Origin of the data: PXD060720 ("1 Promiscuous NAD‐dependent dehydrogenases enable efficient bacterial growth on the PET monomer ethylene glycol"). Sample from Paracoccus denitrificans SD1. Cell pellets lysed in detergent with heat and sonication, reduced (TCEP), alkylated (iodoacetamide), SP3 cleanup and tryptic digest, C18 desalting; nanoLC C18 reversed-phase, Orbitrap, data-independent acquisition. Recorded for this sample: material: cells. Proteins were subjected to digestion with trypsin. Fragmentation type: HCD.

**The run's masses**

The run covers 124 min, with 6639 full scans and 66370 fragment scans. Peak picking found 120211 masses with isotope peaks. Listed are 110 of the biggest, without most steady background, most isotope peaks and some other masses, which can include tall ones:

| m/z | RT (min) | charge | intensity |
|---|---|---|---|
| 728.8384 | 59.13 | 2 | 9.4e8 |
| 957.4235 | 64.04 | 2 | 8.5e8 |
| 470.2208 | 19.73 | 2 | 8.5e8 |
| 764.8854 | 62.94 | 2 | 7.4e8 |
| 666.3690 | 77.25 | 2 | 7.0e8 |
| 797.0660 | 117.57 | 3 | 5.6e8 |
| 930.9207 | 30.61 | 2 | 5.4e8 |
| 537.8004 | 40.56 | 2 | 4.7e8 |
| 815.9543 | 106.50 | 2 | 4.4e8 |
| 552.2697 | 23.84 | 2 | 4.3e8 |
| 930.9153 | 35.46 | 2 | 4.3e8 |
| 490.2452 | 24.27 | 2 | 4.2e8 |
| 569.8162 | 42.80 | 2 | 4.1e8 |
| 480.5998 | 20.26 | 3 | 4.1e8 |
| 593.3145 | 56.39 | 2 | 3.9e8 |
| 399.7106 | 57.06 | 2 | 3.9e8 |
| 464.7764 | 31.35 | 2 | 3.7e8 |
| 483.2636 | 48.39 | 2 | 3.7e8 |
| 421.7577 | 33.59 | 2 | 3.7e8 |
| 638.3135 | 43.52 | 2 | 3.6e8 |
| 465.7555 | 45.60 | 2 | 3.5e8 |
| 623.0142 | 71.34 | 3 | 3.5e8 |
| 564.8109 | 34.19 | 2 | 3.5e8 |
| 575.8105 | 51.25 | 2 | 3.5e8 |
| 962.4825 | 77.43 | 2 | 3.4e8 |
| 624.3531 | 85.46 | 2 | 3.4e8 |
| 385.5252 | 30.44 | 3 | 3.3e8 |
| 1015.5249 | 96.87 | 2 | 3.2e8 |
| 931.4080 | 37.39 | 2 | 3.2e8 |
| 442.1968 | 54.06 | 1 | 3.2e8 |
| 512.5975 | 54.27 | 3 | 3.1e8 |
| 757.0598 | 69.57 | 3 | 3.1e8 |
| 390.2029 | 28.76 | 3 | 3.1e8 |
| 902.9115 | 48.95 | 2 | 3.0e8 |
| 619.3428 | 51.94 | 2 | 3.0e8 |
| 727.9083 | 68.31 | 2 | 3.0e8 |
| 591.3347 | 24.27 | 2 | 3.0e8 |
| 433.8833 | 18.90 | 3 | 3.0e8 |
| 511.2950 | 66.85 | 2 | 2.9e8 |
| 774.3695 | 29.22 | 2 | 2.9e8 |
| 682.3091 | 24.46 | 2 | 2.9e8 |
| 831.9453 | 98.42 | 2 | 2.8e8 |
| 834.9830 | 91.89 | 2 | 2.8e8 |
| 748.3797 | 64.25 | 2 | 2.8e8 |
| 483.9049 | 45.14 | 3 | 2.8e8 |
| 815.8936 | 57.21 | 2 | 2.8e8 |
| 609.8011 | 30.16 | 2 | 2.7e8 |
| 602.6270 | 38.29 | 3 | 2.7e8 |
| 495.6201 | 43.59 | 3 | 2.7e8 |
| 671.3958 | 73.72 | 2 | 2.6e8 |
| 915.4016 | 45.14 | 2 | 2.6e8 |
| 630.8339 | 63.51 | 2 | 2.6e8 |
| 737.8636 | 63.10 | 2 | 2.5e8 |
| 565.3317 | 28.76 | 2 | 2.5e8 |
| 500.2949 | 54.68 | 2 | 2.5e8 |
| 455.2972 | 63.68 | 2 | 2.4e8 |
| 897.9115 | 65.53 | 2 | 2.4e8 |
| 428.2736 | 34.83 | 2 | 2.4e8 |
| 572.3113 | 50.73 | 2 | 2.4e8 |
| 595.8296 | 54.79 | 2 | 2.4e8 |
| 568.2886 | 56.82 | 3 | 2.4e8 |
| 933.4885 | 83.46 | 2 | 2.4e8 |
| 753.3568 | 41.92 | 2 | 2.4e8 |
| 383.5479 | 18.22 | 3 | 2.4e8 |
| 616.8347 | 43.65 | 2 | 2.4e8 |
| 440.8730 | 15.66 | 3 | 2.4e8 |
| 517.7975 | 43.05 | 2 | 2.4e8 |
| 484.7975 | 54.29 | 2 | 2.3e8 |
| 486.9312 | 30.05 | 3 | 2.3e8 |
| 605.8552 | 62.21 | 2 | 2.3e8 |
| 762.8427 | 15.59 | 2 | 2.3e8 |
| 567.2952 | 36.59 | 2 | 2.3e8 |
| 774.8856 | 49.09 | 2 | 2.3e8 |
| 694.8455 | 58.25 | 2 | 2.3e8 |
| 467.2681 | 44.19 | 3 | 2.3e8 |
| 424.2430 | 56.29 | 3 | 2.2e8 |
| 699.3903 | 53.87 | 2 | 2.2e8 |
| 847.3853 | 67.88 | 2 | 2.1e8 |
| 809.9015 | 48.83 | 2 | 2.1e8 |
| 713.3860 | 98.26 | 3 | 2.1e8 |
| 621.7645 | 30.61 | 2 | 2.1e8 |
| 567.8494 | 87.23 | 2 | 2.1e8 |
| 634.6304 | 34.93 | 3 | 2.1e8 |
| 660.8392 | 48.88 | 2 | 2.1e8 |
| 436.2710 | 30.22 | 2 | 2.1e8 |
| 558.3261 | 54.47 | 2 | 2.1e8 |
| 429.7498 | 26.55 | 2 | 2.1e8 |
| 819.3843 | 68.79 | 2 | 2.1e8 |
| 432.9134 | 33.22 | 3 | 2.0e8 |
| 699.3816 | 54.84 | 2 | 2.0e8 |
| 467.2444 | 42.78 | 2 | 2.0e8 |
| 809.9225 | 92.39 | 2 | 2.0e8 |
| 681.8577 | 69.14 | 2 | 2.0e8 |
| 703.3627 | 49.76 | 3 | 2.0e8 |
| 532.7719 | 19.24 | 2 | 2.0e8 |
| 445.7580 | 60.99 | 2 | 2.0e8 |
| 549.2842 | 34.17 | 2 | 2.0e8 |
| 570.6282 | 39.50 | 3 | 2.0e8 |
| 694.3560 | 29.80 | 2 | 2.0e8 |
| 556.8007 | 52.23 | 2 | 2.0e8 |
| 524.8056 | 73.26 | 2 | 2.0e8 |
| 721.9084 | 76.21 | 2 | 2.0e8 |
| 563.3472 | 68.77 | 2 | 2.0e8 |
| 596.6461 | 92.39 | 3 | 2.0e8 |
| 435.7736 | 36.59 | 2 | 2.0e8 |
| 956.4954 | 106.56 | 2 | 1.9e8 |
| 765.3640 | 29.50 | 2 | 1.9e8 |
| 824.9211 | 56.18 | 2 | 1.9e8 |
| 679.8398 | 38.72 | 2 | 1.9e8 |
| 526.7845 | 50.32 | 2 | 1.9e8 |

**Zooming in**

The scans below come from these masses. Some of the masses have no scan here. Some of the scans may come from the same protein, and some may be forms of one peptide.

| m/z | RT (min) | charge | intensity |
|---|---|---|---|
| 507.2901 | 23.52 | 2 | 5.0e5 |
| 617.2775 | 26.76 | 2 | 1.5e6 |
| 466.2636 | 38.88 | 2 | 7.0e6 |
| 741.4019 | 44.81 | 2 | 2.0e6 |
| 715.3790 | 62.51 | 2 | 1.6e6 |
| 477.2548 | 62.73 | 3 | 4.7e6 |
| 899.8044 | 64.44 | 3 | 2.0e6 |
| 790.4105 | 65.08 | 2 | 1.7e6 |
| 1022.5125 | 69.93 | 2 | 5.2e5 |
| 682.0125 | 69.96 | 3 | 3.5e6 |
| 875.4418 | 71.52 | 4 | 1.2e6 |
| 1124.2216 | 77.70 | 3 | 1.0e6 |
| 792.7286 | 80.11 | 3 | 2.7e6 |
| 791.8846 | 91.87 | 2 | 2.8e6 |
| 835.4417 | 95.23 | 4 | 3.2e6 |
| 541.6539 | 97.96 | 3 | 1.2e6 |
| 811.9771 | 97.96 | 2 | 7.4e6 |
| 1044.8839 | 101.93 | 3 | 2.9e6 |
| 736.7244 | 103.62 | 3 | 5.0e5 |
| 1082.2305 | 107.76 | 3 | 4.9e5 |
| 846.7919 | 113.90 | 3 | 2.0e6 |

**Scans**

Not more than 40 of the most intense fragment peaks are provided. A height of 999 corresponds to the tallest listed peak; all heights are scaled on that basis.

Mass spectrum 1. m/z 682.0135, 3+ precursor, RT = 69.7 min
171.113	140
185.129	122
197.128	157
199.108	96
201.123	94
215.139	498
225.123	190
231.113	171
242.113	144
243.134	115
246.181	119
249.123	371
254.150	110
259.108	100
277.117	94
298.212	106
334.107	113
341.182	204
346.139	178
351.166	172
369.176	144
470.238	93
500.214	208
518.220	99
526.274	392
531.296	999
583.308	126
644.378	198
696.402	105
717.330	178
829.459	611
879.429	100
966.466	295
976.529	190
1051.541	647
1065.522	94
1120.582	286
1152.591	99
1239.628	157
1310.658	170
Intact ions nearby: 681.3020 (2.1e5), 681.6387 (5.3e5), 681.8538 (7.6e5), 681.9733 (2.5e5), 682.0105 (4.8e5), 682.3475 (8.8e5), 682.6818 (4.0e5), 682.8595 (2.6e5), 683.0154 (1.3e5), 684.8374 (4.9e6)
Match: EFSATVVASTPEELAEHVK
Confidence: fairly high, 90%
Ions assigned: 246.181 y2 | 249.123 a2 | 259.108 b2-H2O | 277.117 b2 | 346.139 b3-H2O | 518.220 b5-H2O | 526.274 y9(2+) | 696.402 y6 | 1051.541 y9 | 1152.591 y10 | 1239.628 y11 | 1310.658 y12
Probably mixed in: ELGSFGQIPGMVK/2 at m/z 681.86, with 243.134 b2 | 531.296 y5 | 644.378 y6 | 829.459 y8 | 976.529 y9 | 1120.582 y11

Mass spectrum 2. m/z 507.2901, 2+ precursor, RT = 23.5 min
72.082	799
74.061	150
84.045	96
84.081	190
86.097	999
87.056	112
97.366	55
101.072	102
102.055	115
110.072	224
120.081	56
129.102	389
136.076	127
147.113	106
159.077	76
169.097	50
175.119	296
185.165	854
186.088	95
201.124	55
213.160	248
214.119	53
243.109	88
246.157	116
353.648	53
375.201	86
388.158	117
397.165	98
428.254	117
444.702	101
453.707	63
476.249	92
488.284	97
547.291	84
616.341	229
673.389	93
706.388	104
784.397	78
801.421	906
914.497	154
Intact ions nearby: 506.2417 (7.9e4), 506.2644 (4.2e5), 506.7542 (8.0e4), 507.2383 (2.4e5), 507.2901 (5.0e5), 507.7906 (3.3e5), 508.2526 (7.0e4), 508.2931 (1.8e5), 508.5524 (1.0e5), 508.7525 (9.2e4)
Match: VLGQQEIAR
Confidence: high, 99%
Ions assigned: 72.082 immonium V | 84.045 immonium E-H2O | 86.097 immonium L/I | 101.072 immonium Q | 102.055 immonium E | 175.119 y1 | 185.165 a2 | 186.088 int. GQ | 213.160 b2 | 246.157 y2 | 488.284 y4 | 616.341 y5 | 784.397 y7-NH3 | 801.421 y7 | 914.497 y8

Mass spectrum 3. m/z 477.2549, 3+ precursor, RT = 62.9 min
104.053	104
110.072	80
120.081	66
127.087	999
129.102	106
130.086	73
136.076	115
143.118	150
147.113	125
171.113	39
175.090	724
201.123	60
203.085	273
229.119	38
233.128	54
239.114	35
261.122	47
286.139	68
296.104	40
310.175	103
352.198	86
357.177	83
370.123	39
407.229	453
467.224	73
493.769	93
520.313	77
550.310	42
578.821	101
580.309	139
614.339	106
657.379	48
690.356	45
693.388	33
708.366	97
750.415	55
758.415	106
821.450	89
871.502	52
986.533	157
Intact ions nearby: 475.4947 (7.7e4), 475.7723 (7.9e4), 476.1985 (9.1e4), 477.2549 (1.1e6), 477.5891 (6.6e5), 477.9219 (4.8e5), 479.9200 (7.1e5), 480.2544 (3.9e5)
Match: AMAGIDLTHIPYK
Confidence: high, 99%
Ions assigned: 104.053 immonium M | 110.072 immonium H | 129.102 y1-H2O | 130.086 y1-NH3 | 136.076 immonium Y | 143.118 int. GI-CO | 147.113 y1 | 171.113 int. GI | 175.090 a2 | 201.123 int. ID-CO | 203.085 b2 | 229.119 int. ID | 233.128 int. PY-CO | 239.114 int. TH | 261.122 int. PY | 286.139 int. GID | 310.175 y2 | 352.198 int. LTH | 357.177 int. AGID | 407.229 y3 | 467.224 int. DLTH | 493.769 y8(2+) | 520.313 y4 | 550.310 y9(2+) | 578.821 y10(2+) | 614.339 y11(2+) | 758.415 y6 | 871.502 y7 | 986.533 y8

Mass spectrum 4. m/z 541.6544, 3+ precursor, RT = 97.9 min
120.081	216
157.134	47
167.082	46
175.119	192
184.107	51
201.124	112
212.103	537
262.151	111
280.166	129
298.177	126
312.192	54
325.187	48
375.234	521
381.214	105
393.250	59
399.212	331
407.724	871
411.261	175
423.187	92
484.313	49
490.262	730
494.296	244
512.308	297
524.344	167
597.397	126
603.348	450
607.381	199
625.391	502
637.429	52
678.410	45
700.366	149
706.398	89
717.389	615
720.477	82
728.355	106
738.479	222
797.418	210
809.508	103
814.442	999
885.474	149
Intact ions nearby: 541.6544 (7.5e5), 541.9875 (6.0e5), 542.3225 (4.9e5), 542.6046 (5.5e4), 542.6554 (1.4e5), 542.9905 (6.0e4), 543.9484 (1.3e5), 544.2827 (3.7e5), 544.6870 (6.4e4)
Match: TPLSLILAPNIDLSR
Confidence: high, 99%
Ions assigned: 175.119 y1 | 184.107 int. PN-CO | 201.124 int. LS | 212.103 int. PN | 262.151 y2 | 280.166 int. PLS-H2O | 298.177 int. PLS | 312.192 b3 | 325.187 int. PNI | 375.234 y3 | 381.214 b4-H2O | 399.212 y7-NH3(2+) | 407.724 y7(2+) | 411.261 int. PLSL | 484.313 a5 | 490.262 y4 | 494.296 b5-H2O | 512.308 b5 | 524.344 int. PLSLI | 597.397 a6 | 603.348 y5 | 607.381 b6-H2O | 625.391 b6 | 637.429 int. PLSLIL | 700.366 y6-NH3 | 717.389 y6 | 738.479 b7 | 797.418 y7-NH3 | 809.508 b8 | 814.442 y7 | 885.474 y8

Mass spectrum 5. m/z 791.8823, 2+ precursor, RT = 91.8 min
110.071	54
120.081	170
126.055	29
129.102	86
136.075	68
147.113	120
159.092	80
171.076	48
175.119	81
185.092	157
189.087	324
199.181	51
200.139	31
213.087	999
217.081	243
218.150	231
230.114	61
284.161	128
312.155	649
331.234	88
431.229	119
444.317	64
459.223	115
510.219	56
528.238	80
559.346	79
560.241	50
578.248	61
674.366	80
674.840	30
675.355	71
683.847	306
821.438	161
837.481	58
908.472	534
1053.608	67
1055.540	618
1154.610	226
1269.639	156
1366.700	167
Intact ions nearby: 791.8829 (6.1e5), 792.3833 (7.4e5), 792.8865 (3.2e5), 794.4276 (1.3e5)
Match: SEPDVFSFDDLIAK
Confidence: high, 99%
Ions assigned: 120.081 immonium F | 129.102 y1-H2O | 147.113 y1 | 185.092 int. PD-CO | 189.087 a2 | 200.139 y2-H2O | 213.087 int. PD | 217.081 b2 | 218.150 y2 | 312.155 int. PDV | 331.234 y3 | 444.317 y4 | 459.223 int. PDVF | 510.219 b5-H2O | 559.346 y5 | 674.366 y6 | 674.840 y12-H2O(2+) | 683.847 y12(2+) | 821.438 y7 | 908.472 y8 | 1055.540 y9 | 1154.610 y10 | 1269.639 y11

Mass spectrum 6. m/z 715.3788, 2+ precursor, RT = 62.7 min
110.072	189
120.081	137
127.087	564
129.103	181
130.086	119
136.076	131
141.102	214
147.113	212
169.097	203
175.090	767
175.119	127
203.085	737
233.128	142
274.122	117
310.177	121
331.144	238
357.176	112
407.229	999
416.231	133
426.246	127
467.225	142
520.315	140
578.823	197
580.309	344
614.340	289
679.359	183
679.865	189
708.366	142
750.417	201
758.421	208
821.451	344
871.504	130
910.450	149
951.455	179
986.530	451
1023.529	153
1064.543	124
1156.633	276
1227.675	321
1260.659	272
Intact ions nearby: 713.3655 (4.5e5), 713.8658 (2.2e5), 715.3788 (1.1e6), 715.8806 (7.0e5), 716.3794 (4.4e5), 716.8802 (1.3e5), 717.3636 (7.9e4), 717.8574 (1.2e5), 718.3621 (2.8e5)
Same neutral mass as scan 3, at another charge and at about the same time. The peaks in common include that scan's y2, y3, y4, y6, y7, y8, y10(2+) and y11(2+).
Match: AMAGIDLTHIPYK
Confidence: high, 99%
Ions assigned: 110.072 immonium H | 129.103 y1-H2O | 130.086 y1-NH3 | 136.076 immonium Y | 147.113 y1 | 175.090 a2 | 203.085 b2 | 274.122 b3 | 310.177 y2 | 331.144 b4 | 357.176 int. AGID | 407.229 y3 | 467.225 int. DLTH | 520.315 y4 | 578.823 y10(2+) | 614.340 y11(2+) | 679.865 y12(2+) | 758.421 y6 | 871.504 y7 | 910.450 b9 | 986.530 y8 | 1023.529 b10 | 1156.633 y10 | 1227.675 y11

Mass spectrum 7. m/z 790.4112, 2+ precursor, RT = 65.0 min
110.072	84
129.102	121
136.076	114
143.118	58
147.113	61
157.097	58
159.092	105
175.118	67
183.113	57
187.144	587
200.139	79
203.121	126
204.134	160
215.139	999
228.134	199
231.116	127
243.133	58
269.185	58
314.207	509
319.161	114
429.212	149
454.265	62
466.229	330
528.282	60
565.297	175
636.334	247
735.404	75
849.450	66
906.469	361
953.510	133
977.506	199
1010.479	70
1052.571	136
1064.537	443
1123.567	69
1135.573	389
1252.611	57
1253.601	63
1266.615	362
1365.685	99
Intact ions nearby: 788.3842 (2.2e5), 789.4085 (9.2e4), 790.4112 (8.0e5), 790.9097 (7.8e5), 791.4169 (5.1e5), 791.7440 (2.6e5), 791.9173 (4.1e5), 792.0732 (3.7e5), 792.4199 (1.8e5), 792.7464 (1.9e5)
Match: TLVMASAGNVAVFDGK
Confidence: high, 99%
Ions assigned: 129.102 y1-H2O | 147.113 y1 | 187.144 a2 | 203.121 int. VM-CO | 204.134 y2 | 215.139 b2 | 231.116 int. VM | 314.207 b3 | 319.161 y3 | 466.229 y4 | 565.297 y5 | 636.334 y6 | 735.404 y7 | 849.450 y8 | 906.469 y9 | 977.506 y10 | 1064.537 y11 | 1135.573 y12 | 1266.615 y13 | 1365.685 y14

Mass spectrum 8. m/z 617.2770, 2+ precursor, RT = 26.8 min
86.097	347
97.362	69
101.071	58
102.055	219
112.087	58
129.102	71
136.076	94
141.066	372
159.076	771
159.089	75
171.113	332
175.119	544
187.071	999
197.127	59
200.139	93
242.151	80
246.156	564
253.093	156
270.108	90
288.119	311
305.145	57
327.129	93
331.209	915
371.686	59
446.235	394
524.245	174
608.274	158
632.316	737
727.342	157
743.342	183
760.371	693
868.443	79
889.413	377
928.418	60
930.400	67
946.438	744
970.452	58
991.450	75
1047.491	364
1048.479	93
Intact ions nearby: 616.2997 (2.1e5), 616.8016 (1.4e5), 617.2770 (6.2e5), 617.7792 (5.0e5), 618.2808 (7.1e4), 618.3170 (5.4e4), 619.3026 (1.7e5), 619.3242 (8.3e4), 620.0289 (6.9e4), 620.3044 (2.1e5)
Match: GETGEQWDGVR
Confidence: high, 99%
Ions assigned: 101.071 immonium Q | 102.055 immonium E | 112.087 immonium R-NH3 | 159.076 a2 | 159.089 immonium W | 175.119 y1 | 187.071 b2 | 270.108 b3-H2O | 288.119 b3 | 327.129 b4-H2O | 331.209 y3 | 371.686 y6-H2O(2+) | 446.235 y4 | 524.245 y9(2+) | 608.274 precursor-H2O(2+) | 632.316 y5 | 743.342 y6-NH3 | 760.371 y6 | 889.413 y7 | 928.418 y8-H2O | 946.438 y8 | 1047.491 y9

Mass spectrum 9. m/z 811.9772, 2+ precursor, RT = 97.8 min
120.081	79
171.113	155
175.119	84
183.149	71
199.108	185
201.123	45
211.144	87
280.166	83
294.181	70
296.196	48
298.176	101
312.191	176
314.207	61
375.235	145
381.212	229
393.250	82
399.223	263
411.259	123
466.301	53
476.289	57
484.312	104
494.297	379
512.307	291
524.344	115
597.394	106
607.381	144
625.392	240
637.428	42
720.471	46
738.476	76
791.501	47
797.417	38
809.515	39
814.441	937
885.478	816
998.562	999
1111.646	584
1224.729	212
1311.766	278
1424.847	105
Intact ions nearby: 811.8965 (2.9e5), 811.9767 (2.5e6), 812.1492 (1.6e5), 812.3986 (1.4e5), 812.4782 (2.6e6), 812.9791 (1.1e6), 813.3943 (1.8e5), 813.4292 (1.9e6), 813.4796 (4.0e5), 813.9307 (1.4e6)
Same neutral mass as scan 4, at another charge and at about the same time. Recurring here: scan 4's b5, b6, b7, b8, y1, y3, y7 and y8.
Match: TPLSLILAPNIDLSR
Confidence: high, 99%
Ions assigned: 171.113 a2 | 175.119 y1 | 183.149 int. PL-CO | 199.108 b2 | 201.123 int. LS | 211.144 int. PL | 280.166 int. PLS-H2O | 294.181 b3-H2O | 296.196 int. LSL-H2O | 298.176 int. PLS | 312.191 b3 | 314.207 int. LSL | 375.235 y3 | 381.212 b4-H2O | 399.223 b4 | 411.259 int. PLSL | 484.312 a5 | 494.297 b5-H2O | 512.307 b5 | 524.344 int. PLSLI | 597.394 a6 | 607.381 b6-H2O | 625.392 b6 | 637.428 int. PLSLIL | 720.471 b7-H2O | 738.476 b7 | 791.501 b8-H2O | 797.417 y7-NH3 | 809.515 b8 | 814.441 y7 | 885.478 y8 | 998.562 y9 | 1111.646 y10 | 1224.729 y11 | 1311.766 y12 | 1424.847 y13

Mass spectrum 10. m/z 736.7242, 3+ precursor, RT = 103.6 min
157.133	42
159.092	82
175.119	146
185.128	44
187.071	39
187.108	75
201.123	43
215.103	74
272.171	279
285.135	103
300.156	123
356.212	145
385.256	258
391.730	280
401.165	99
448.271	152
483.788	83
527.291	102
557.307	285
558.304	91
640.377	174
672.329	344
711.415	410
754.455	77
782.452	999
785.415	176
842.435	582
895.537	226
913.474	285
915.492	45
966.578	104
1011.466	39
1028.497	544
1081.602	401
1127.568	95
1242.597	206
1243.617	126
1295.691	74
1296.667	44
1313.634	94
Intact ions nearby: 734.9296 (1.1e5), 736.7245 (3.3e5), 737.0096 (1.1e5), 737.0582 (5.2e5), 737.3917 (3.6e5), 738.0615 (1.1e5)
Match: RGEALLAAIADVDAGLDGDLPR
Confidence: high, 99%
Ions assigned: 157.133 int. AL-CO | 175.119 y1 | 185.128 int. AL | 187.071 int. GE | 187.108 int. DV-CO | 215.103 int. DV | 272.171 y2 | 300.156 int. IAD | 356.212 b7(2+) | 385.256 y3 | 391.730 b8(2+) | 401.165 int. ADVD | 448.271 b9(2+) | 483.788 b10(2+) | 527.291 b5 | 557.307 y5 | 640.377 b6 | 672.329 y6 | 711.415 b7 | 754.455 a8 | 782.452 b8 | 785.415 y7 | 842.435 y8 | 895.537 b9 | 913.474 y9 | 966.578 b10 | 1011.466 y10-NH3 | 1028.497 y10 | 1081.602 b11 | 1127.568 y11 | 1242.597 y12 | 1295.691 b13 | 1313.634 y13

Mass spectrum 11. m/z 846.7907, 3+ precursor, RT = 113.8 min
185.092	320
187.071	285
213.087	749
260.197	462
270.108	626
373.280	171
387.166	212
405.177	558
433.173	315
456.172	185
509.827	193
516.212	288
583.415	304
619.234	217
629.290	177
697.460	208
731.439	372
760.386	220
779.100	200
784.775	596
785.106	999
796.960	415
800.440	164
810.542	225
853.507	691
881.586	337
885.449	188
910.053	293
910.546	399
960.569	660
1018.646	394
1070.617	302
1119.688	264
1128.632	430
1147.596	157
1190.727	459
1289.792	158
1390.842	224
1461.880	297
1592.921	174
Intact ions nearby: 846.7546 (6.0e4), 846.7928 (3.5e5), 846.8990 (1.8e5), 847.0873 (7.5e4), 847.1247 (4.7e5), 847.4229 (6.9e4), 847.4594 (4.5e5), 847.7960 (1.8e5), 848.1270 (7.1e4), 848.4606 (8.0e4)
Match: ADPDGYTILMATVATHALNPLILK
Confidence: high, 99%
Ions assigned: 185.092 int. DP-CO | 187.071 b2 | 213.087 int. DP | 260.197 y2 | 270.108 int. PDG | 373.280 y3 | 433.173 int. PDGY | 456.172 b5 | 509.827 y9(2+) | 583.415 y5 | 619.234 b6 | 697.460 y6 | 731.439 y14(2+) | 784.775 y22(3+) | 785.106 y22(3+) 13C | 796.960 y15(2+) | 810.542 y7 | 853.507 y16(2+) | 881.586 y8 | 910.053 y17(2+) | 910.546 y17(2+) 13C | 960.569 y18(2+) | 1018.646 y9 | 1070.617 y20(2+) | 1119.688 y10 | 1190.727 y11 | 1289.792 y12 | 1390.842 y13 | 1461.880 y14 | 1592.921 y15

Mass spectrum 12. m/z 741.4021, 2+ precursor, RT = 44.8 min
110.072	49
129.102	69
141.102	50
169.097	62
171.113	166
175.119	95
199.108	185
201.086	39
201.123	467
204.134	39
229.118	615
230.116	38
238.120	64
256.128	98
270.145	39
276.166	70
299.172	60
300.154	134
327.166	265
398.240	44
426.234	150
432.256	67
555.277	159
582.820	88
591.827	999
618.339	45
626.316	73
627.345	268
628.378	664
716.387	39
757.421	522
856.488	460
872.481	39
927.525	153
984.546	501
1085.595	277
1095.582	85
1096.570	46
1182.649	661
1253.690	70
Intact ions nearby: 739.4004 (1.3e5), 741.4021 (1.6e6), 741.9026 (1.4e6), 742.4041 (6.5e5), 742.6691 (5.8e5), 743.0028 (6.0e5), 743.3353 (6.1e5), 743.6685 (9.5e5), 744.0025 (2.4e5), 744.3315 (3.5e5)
Match: DIAPTGAVEPVGVTR
Confidence: high, 99%
Ions assigned: 141.102 int. AP-CO | 169.097 int. AP | 171.113 int. AV | 175.119 y1 | 199.108 int. PT | 201.123 a2 | 229.118 b2 | 238.120 int. PTG-H2O | 256.128 int. PTG | 270.145 int. APT | 276.166 y2 | 300.154 b3 | 327.166 int. APTG | 426.234 int. PTGAV | 432.256 y4 | 555.277 b6 | 582.820 y12-H2O(2+) | 591.827 y12(2+) | 618.339 y13-H2O(2+) | 626.316 b7 | 627.345 y13(2+) | 628.378 y6 | 757.421 y7 | 856.488 y8 | 927.525 y9 | 984.546 y10 | 1085.595 y11 | 1182.649 y12 | 1253.690 y13

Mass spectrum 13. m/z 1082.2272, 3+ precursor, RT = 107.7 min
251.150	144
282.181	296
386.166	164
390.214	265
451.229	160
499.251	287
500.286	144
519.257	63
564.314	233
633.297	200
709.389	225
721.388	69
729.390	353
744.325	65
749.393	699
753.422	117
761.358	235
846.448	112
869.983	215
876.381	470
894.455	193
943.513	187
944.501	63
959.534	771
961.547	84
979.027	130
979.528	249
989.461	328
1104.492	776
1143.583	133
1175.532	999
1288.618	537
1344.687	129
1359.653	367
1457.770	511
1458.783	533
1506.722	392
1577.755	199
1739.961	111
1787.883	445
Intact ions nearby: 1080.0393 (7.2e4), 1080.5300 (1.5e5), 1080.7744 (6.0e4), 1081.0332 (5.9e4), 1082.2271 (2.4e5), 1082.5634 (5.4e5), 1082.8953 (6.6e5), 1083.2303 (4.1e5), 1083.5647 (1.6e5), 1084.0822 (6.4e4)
Match: LHEAIGQPLPSSNLPLAFALADLDQNEGWK
Confidence: high, 99%
Ions assigned: 251.150 b2 | 282.181 int. PLA | 386.166 int. PSSN | 390.214 y3 | 451.229 b4 | 499.251 int. PSSNL | 500.286 int. PLAFA | 519.257 y4 | 564.314 b5 | 633.297 y5 | 729.390 b14(2+) | 744.325 y6-NH3 | 749.393 b7 | 761.358 y6 | 846.448 b8 | 869.983 b17(2+) | 876.381 y7 | 894.455 y16(2+) | 943.513 b18(2+) | 959.534 b9 | 979.027 b19(2+) | 979.528 b19(2+) 13C | 989.461 y8 | 1104.492 y9 | 1143.583 y21(2+) | 1175.532 y10 | 1288.618 y11 | 1344.687 b13 | 1359.653 y12 | 1457.770 b14 | 1458.783 b14 13C | 1506.722 y13 | 1577.755 y14 | 1787.883 y16

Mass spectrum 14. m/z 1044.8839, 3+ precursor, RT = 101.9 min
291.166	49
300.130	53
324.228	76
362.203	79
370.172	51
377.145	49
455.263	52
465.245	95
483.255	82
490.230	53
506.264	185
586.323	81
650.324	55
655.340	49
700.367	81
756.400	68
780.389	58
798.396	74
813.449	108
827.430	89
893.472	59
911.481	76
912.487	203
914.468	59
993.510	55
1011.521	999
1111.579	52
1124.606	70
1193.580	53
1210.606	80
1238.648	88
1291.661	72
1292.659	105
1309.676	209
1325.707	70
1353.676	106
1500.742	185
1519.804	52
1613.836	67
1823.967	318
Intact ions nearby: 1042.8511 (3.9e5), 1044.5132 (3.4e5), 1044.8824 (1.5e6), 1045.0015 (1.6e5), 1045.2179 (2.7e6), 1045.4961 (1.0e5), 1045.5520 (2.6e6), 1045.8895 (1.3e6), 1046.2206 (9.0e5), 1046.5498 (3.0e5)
Match: GSGPALTDVLGNQVPIIFDNLPSASGHIASGK
Confidence: high, 99%
Ions assigned: 291.166 y3 | 300.130 int. GNQ | 324.228 int. PII | 362.203 y4 | 370.172 b5 | 377.145 int. FDN | 455.263 a6 | 465.245 b6-H2O | 483.255 b6 | 490.230 int. IFDN | 506.264 y11(2+) | 586.323 int. PIIFD | 700.367 int. PIIFDN | 756.400 y8 | 780.389 b9-H2O | 798.396 b9 | 827.430 y9 | 893.472 b10-H2O | 911.481 b10 | 912.487 y18(2+) | 914.468 y10 | 993.510 y11-H2O | 1011.521 y11 | 1111.579 y22(2+) | 1124.606 y12 | 1193.580 b13-NH3 | 1210.606 b13 | 1238.648 y13 | 1291.661 b14-H2O | 1292.659 b14-NH3 | 1309.676 b14 | 1353.676 y14 | 1500.742 y15 | 1519.804 b16 | 1613.836 y16 | 1823.967 y18

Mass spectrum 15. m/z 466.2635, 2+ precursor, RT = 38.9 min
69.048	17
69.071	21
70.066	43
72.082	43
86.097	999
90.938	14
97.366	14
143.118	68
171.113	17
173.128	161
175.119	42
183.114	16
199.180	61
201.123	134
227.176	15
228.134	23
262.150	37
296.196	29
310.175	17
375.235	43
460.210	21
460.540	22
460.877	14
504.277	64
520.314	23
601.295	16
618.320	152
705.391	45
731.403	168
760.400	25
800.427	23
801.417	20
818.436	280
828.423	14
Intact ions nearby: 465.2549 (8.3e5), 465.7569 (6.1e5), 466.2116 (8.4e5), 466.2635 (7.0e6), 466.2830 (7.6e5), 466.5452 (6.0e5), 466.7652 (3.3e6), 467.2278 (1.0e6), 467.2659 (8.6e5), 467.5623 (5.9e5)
Match: ISLNEISR
Confidence: high, 99%
Ions assigned: 86.097 immonium L/I | 173.128 a2 | 175.119 y1 | 183.114 b2-H2O | 201.123 b2 | 228.134 int. LN | 262.150 y2 | 296.196 b3-H2O | 375.235 y3 | 504.277 y4 | 601.295 y5-NH3 | 618.320 y5 | 731.403 y6 | 800.427 y7-H2O | 801.417 y7-NH3 | 818.436 y7

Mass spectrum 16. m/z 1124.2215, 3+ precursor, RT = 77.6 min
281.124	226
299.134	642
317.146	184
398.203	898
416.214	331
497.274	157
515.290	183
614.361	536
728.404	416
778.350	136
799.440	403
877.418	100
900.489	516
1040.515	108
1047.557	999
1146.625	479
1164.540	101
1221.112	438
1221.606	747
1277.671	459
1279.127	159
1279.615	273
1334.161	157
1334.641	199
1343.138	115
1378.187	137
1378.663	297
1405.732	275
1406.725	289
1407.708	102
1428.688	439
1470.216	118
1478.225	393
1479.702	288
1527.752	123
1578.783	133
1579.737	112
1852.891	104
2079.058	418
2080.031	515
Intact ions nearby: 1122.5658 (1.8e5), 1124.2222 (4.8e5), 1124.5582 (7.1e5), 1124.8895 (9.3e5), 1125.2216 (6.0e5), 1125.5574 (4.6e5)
Match: NTTVVTAQDPQHPEYGNIQMVFTANPTQLR
Confidence: high, 99%
Ions assigned: 299.134 b3-H2O | 317.146 b3 | 398.203 b4-H2O | 416.214 b4 | 497.274 b5-H2O | 515.290 b5 | 614.361 y5 | 728.404 y6 | 799.440 y7 | 900.489 y8 | 1047.557 y9 | 1146.625 y10 | 1221.112 y21(2+) | 1221.606 y21(2+) 13C | 1277.671 y11 | 1378.187 y24(2+) | 1405.732 y12 | 1406.725 y12 13C | 1428.688 y25(2+) | 1478.225 b27(2+) | 1527.752 y27(2+) | 2079.058 y18

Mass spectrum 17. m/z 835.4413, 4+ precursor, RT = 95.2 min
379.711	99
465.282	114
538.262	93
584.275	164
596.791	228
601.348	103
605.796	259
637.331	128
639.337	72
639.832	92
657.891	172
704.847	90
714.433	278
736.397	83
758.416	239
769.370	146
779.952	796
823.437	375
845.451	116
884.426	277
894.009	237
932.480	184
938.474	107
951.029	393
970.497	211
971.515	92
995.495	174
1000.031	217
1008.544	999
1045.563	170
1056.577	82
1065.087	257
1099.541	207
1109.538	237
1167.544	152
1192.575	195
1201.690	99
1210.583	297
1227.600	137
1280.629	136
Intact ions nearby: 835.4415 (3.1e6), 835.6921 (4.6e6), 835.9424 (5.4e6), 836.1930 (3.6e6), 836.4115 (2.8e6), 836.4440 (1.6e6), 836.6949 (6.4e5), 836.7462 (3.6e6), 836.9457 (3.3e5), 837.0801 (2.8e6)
Match: no reliable match
Seems to contain ions of: PGFRPDVDPEGLQEFSVVFTDR/3 at m/z 836.41, with 538.262 y4 | 637.331 y5 | 736.397 y6 | 823.437 y7 | 884.426 b8 | 970.497 y8 | 1099.541 y9 | 1167.544 b11 | 1227.600 y10 | 1280.629 b12

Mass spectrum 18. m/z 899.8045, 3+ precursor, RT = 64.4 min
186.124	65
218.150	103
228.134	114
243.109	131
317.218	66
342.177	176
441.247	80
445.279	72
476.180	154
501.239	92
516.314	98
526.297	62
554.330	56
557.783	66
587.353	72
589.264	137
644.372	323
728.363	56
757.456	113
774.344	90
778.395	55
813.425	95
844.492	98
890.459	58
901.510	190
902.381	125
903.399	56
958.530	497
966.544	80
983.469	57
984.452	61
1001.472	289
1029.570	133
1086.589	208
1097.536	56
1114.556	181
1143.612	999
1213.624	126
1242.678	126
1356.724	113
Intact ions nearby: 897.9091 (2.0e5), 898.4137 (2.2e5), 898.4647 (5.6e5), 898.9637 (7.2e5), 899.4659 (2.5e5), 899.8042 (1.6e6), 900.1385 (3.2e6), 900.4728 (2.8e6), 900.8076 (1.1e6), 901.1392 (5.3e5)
Match: MSQELGQQVIVQNVGGAGGSLGAAQVAK
Confidence: high, 99%
Ions assigned: 218.150 y2 | 228.134 int. QV | 243.109 int. QN | 317.218 y3 | 342.177 int. VQN | 441.247 int. VQNV | 445.279 y4 | 476.180 b4 | 516.314 y5 | 587.353 y6 | 589.264 b5 | 644.372 y7 | 757.456 y8 | 774.344 b7 | 844.492 y9 | 901.510 y10 | 958.530 y11 | 983.469 b9-H2O | 984.452 b9-NH3 | 1001.472 b9 | 1029.570 y12 | 1086.589 y13 | 1097.536 b10-NH3 | 1114.556 b10 | 1143.612 y14 | 1213.624 b11 | 1242.678 y15 | 1356.724 y16

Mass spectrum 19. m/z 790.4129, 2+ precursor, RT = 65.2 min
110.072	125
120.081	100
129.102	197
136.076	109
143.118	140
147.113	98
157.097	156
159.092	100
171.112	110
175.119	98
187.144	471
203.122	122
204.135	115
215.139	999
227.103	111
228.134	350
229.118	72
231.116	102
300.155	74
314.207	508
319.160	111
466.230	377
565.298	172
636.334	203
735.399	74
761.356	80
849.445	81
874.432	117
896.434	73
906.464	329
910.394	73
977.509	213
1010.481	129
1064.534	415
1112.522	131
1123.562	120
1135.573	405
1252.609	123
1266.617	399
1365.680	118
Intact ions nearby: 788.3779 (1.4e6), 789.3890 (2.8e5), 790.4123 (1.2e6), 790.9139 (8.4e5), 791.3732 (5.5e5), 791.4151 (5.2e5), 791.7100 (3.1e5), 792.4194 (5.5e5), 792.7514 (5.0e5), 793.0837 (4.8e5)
Same precursor as scan 7 and at about the same time. Shared peaks include that scan's y7, y8, y9, y10, y11, y12, y13 and y14.
Match: TLVMASAGNVAVFDGK
Confidence: high, 99%
Ions assigned: 120.081 immonium F | 129.102 y1-H2O | 143.118 int. VA-CO | 147.113 y1 | 171.112 int. VA | 187.144 a2 | 203.122 int. VM-CO | 204.135 y2 | 215.139 b2 | 231.116 int. VM | 314.207 b3 | 319.160 y3 | 466.230 y4 | 565.298 y5 | 636.334 y6 | 735.399 y7 | 849.445 y8 | 906.464 y9 | 977.509 y10 | 1064.534 y11 | 1135.573 y12 | 1266.617 y13 | 1365.680 y14

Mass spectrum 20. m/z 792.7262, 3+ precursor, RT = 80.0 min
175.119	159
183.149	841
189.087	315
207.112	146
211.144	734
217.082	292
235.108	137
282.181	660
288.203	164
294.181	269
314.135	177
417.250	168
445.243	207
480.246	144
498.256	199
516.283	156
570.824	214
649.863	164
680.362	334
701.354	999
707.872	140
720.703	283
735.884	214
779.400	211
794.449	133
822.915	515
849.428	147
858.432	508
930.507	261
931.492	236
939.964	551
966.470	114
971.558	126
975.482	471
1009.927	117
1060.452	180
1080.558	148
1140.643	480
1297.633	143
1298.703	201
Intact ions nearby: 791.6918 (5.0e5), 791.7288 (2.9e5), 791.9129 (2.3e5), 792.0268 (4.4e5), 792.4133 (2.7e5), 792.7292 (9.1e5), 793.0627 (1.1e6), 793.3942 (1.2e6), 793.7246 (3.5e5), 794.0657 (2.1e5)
Match: SEPLAYASSGN[Deamidated]GTPLHLSGELFK
Confidence: fairly high, 95%
Ions assigned: 183.149 int. PL-CO | 189.087 a2 | 207.112 int. AY-CO | 211.144 int. PL | 217.082 b2 | 235.108 int. AY | 282.181 int. PLA | 294.181 y2 | 314.135 b3 | 445.243 int. PLAY | 480.246 b5-H2O | 498.256 b5 | 516.283 int. PLAYA | 570.824 y10(2+) | 649.863 y12(2+) | 680.362 y6 | 720.703 y21(3+) | 735.884 y14(2+) | 779.400 y15(2+) | 822.915 y16(2+) | 849.428 y17-H2O(2+) | 858.432 y17(2+) | 930.507 y8 | 939.964 y18(2+) | 966.470 y19-H2O(2+) | 975.482 y19(2+) | 1060.452 b11-H2O | 1080.558 y21(2+) | 1140.643 y10 | 1298.703 y12

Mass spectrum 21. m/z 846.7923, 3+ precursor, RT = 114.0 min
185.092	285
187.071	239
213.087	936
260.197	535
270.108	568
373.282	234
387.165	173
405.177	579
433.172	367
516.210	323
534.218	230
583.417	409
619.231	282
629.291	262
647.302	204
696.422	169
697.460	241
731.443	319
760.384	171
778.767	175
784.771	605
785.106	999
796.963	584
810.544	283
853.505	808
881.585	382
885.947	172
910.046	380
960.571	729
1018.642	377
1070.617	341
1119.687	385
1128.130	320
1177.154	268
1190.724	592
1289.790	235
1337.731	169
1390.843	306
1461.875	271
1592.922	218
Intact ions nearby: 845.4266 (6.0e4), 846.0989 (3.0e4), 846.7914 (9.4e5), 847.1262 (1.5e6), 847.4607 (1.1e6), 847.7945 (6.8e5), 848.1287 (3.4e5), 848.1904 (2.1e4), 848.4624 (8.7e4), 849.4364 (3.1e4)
Same precursor as scan 11 and at about the same time. Shared peaks include scan 11's y14(2+), y15, y15(2+), y16(2+), y17(2+), y18(2+), y20(2+) and y22(3+).
Match: ADPDGYTILMATVATHALNPLILK
Confidence: high, 99%
Ions assigned: 185.092 int. DP-CO | 187.071 b2 | 213.087 int. DP | 260.197 y2 | 270.108 int. PDG | 373.282 y3 | 433.172 int. PDGY | 534.218 int. PDGYT | 583.417 y5 | 619.231 b6 | 647.302 int. PDGYTI | 697.460 y6 | 731.443 y14(2+) | 784.771 y22(3+) | 785.106 y22(3+) 13C | 796.963 y15(2+) | 810.544 y7 | 853.505 y16(2+) | 881.585 y8 | 910.046 y17(2+) | 960.571 y18(2+) | 1018.642 y9 | 1070.617 y20(2+) | 1119.687 y10 | 1128.130 y21(2+) | 1190.724 y11 | 1289.790 y12 | 1390.843 y13 | 1461.875 y14 | 1592.922 y15

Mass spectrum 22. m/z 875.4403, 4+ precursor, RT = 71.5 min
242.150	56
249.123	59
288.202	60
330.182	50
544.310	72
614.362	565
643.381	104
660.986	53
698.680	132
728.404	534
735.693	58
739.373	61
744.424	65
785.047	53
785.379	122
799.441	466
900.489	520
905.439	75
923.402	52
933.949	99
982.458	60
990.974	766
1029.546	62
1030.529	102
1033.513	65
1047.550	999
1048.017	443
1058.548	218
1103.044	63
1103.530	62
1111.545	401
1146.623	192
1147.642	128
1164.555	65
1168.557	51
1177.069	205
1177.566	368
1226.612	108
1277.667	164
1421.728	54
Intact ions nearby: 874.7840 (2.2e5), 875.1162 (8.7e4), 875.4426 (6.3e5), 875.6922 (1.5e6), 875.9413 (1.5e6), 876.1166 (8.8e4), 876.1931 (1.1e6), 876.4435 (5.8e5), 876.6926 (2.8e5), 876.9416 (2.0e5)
Compared with scan 16, the neutral mass is about 128.09 Da heavier. Recurring here: scan 16's y5, y6, y7, y8, y9, y10 and y11. Shifted by that mass: that scan's b4 to 544.310 (b5 here), b5 to 643.381 (b6 here).
Match: KNTTVVTAQDPQHPEYGNIQMVFTANPTQLR
Confidence: high, 99%
Ions assigned: 242.150 int. IQ | 249.123 int. FT | 288.202 y2 | 544.310 b5 | 614.362 y5 | 643.381 b6 | 660.986 b18(3+) | 698.680 b19(3+) | 728.404 y6 | 739.373 y19(3+) | 744.424 b7 | 785.047 b21(3+) | 785.379 b21(3+) 13C | 799.441 y7 | 900.489 y8 | 905.439 b16(2+) | 933.949 b17(2+) | 982.458 b18-NH3(2+) | 990.974 b18(2+) | 1029.546 y9-H2O | 1030.529 y9-NH3 | 1047.550 y9 | 1058.548 b10 | 1103.044 b20-NH3(2+) | 1111.545 b20(2+) | 1146.623 y10 | 1168.557 b21-NH3(2+) | 1177.069 b21(2+) | 1177.566 b21(2+) 13C | 1226.612 b22(2+) | 1277.667 y11

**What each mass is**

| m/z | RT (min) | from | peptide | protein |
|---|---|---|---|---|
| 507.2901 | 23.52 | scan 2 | VLGQQEIAR | Antifreeze glycopeptide polyprotein (A1B1J1) |
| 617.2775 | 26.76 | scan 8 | GETGEQWDGVR | EVE domain-containing protein (A1B3J9) |
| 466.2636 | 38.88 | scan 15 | ISLNEISR | Outer membrane lipoprotein carrier protein LolA (A1B5G2) |
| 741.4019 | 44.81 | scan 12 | DIAPTGAVEPVGVTR | Antifreeze glycopeptide polyprotein (A1B1J1) |
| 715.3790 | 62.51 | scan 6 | AMAGIDLTHIPYK | Uncharacterized protein UPF0065 (A1BAC1) |
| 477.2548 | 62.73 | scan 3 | AMAGIDLTHIPYK | Uncharacterized protein UPF0065 (A1BAC1) |
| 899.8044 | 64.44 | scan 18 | MSQELGQQVIVQNVGGAGGSLGAAQVAK | Uncharacterized protein UPF0065 (A1BAC1) |
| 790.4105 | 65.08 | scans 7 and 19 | TLVMASAGNVAVFDGK | Outer membrane lipoprotein carrier protein LolA (A1B5G2) |
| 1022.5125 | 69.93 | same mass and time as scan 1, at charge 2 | EFSATVVASTPEELAEHVK | Uncharacterized protein UPF0065 (A1BAC1) |
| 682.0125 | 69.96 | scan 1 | EFSATVVASTPEELAEHVK | Uncharacterized protein UPF0065 (A1BAC1) |
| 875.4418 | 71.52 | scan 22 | KNTTVVTAQDPQHPEYGNIQMVFTANPTQLR | Outer membrane lipoprotein carrier protein LolA (A1B5G2) |
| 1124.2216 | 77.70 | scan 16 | NTTVVTAQDPQHPEYGNIQMVFTANPTQLR | Outer membrane lipoprotein carrier protein LolA (A1B5G2) |
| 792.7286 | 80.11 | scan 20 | SEPLAYASSGN[Deamidated]GTPLHLSGELFK | Uncharacterized protein UPF0065 (A1BAC1) |
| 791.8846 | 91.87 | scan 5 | SEPDVFSFDDLIAK | EVE domain-containing protein (A1B3J9) |
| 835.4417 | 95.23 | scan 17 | not assigned | - |
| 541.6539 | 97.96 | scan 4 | TPLSLILAPNIDLSR | Outer membrane lipoprotein carrier protein LolA (A1B5G2) |
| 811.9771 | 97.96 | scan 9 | TPLSLILAPNIDLSR | Outer membrane lipoprotein carrier protein LolA (A1B5G2) |
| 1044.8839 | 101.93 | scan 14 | GSGPALTDVLGNQVPIIFDNLPSASGHIASGK | Uncharacterized protein UPF0065 (A1BAC1) |
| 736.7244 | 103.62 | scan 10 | RGEALLAAIADVDAGLDGDLPR | Antifreeze glycopeptide polyprotein (A1B1J1) |
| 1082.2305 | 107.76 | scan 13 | LHEAIGQPLPSSNLPLAFALADLDQNEGWK | Antifreeze glycopeptide polyprotein (A1B1J1) |
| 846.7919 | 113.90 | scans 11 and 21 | ADPDGYTILMATVATHALNPLILK | Uncharacterized protein UPF0065 (A1BAC1) |

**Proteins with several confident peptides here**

- Scans 1, 3, 6, 11, 14, 18, 20 and 21: 6 peptides of Uncharacterized protein UPF0065 (Pden_4401, A1BAC1). These scans cover residues 55-106, 149-216 and 285-303 of its 321 residues.
- Scans 2, 10, 12 and 13: 4 peptides of Antifreeze glycopeptide polyprotein (Pden_1280, A1B1J1). These scans cover residues 65-79, 277-306, 480-501 and 511-519 of its 540 residues.
- Scans 4, 7, 9, 15, 16, 19 and 22: 5 peptides of Outer membrane lipoprotein carrier protein LolA (Pden_2669, A1B5G2). These scans cover residues 25-32, 75-90, 103-117 and 128-158 of its 198 residues.
- Scans 5 and 8: 2 peptides of EVE domain-containing protein (Pden_2001, A1B3J9). These scans cover residues 8-32 of its 141 residues.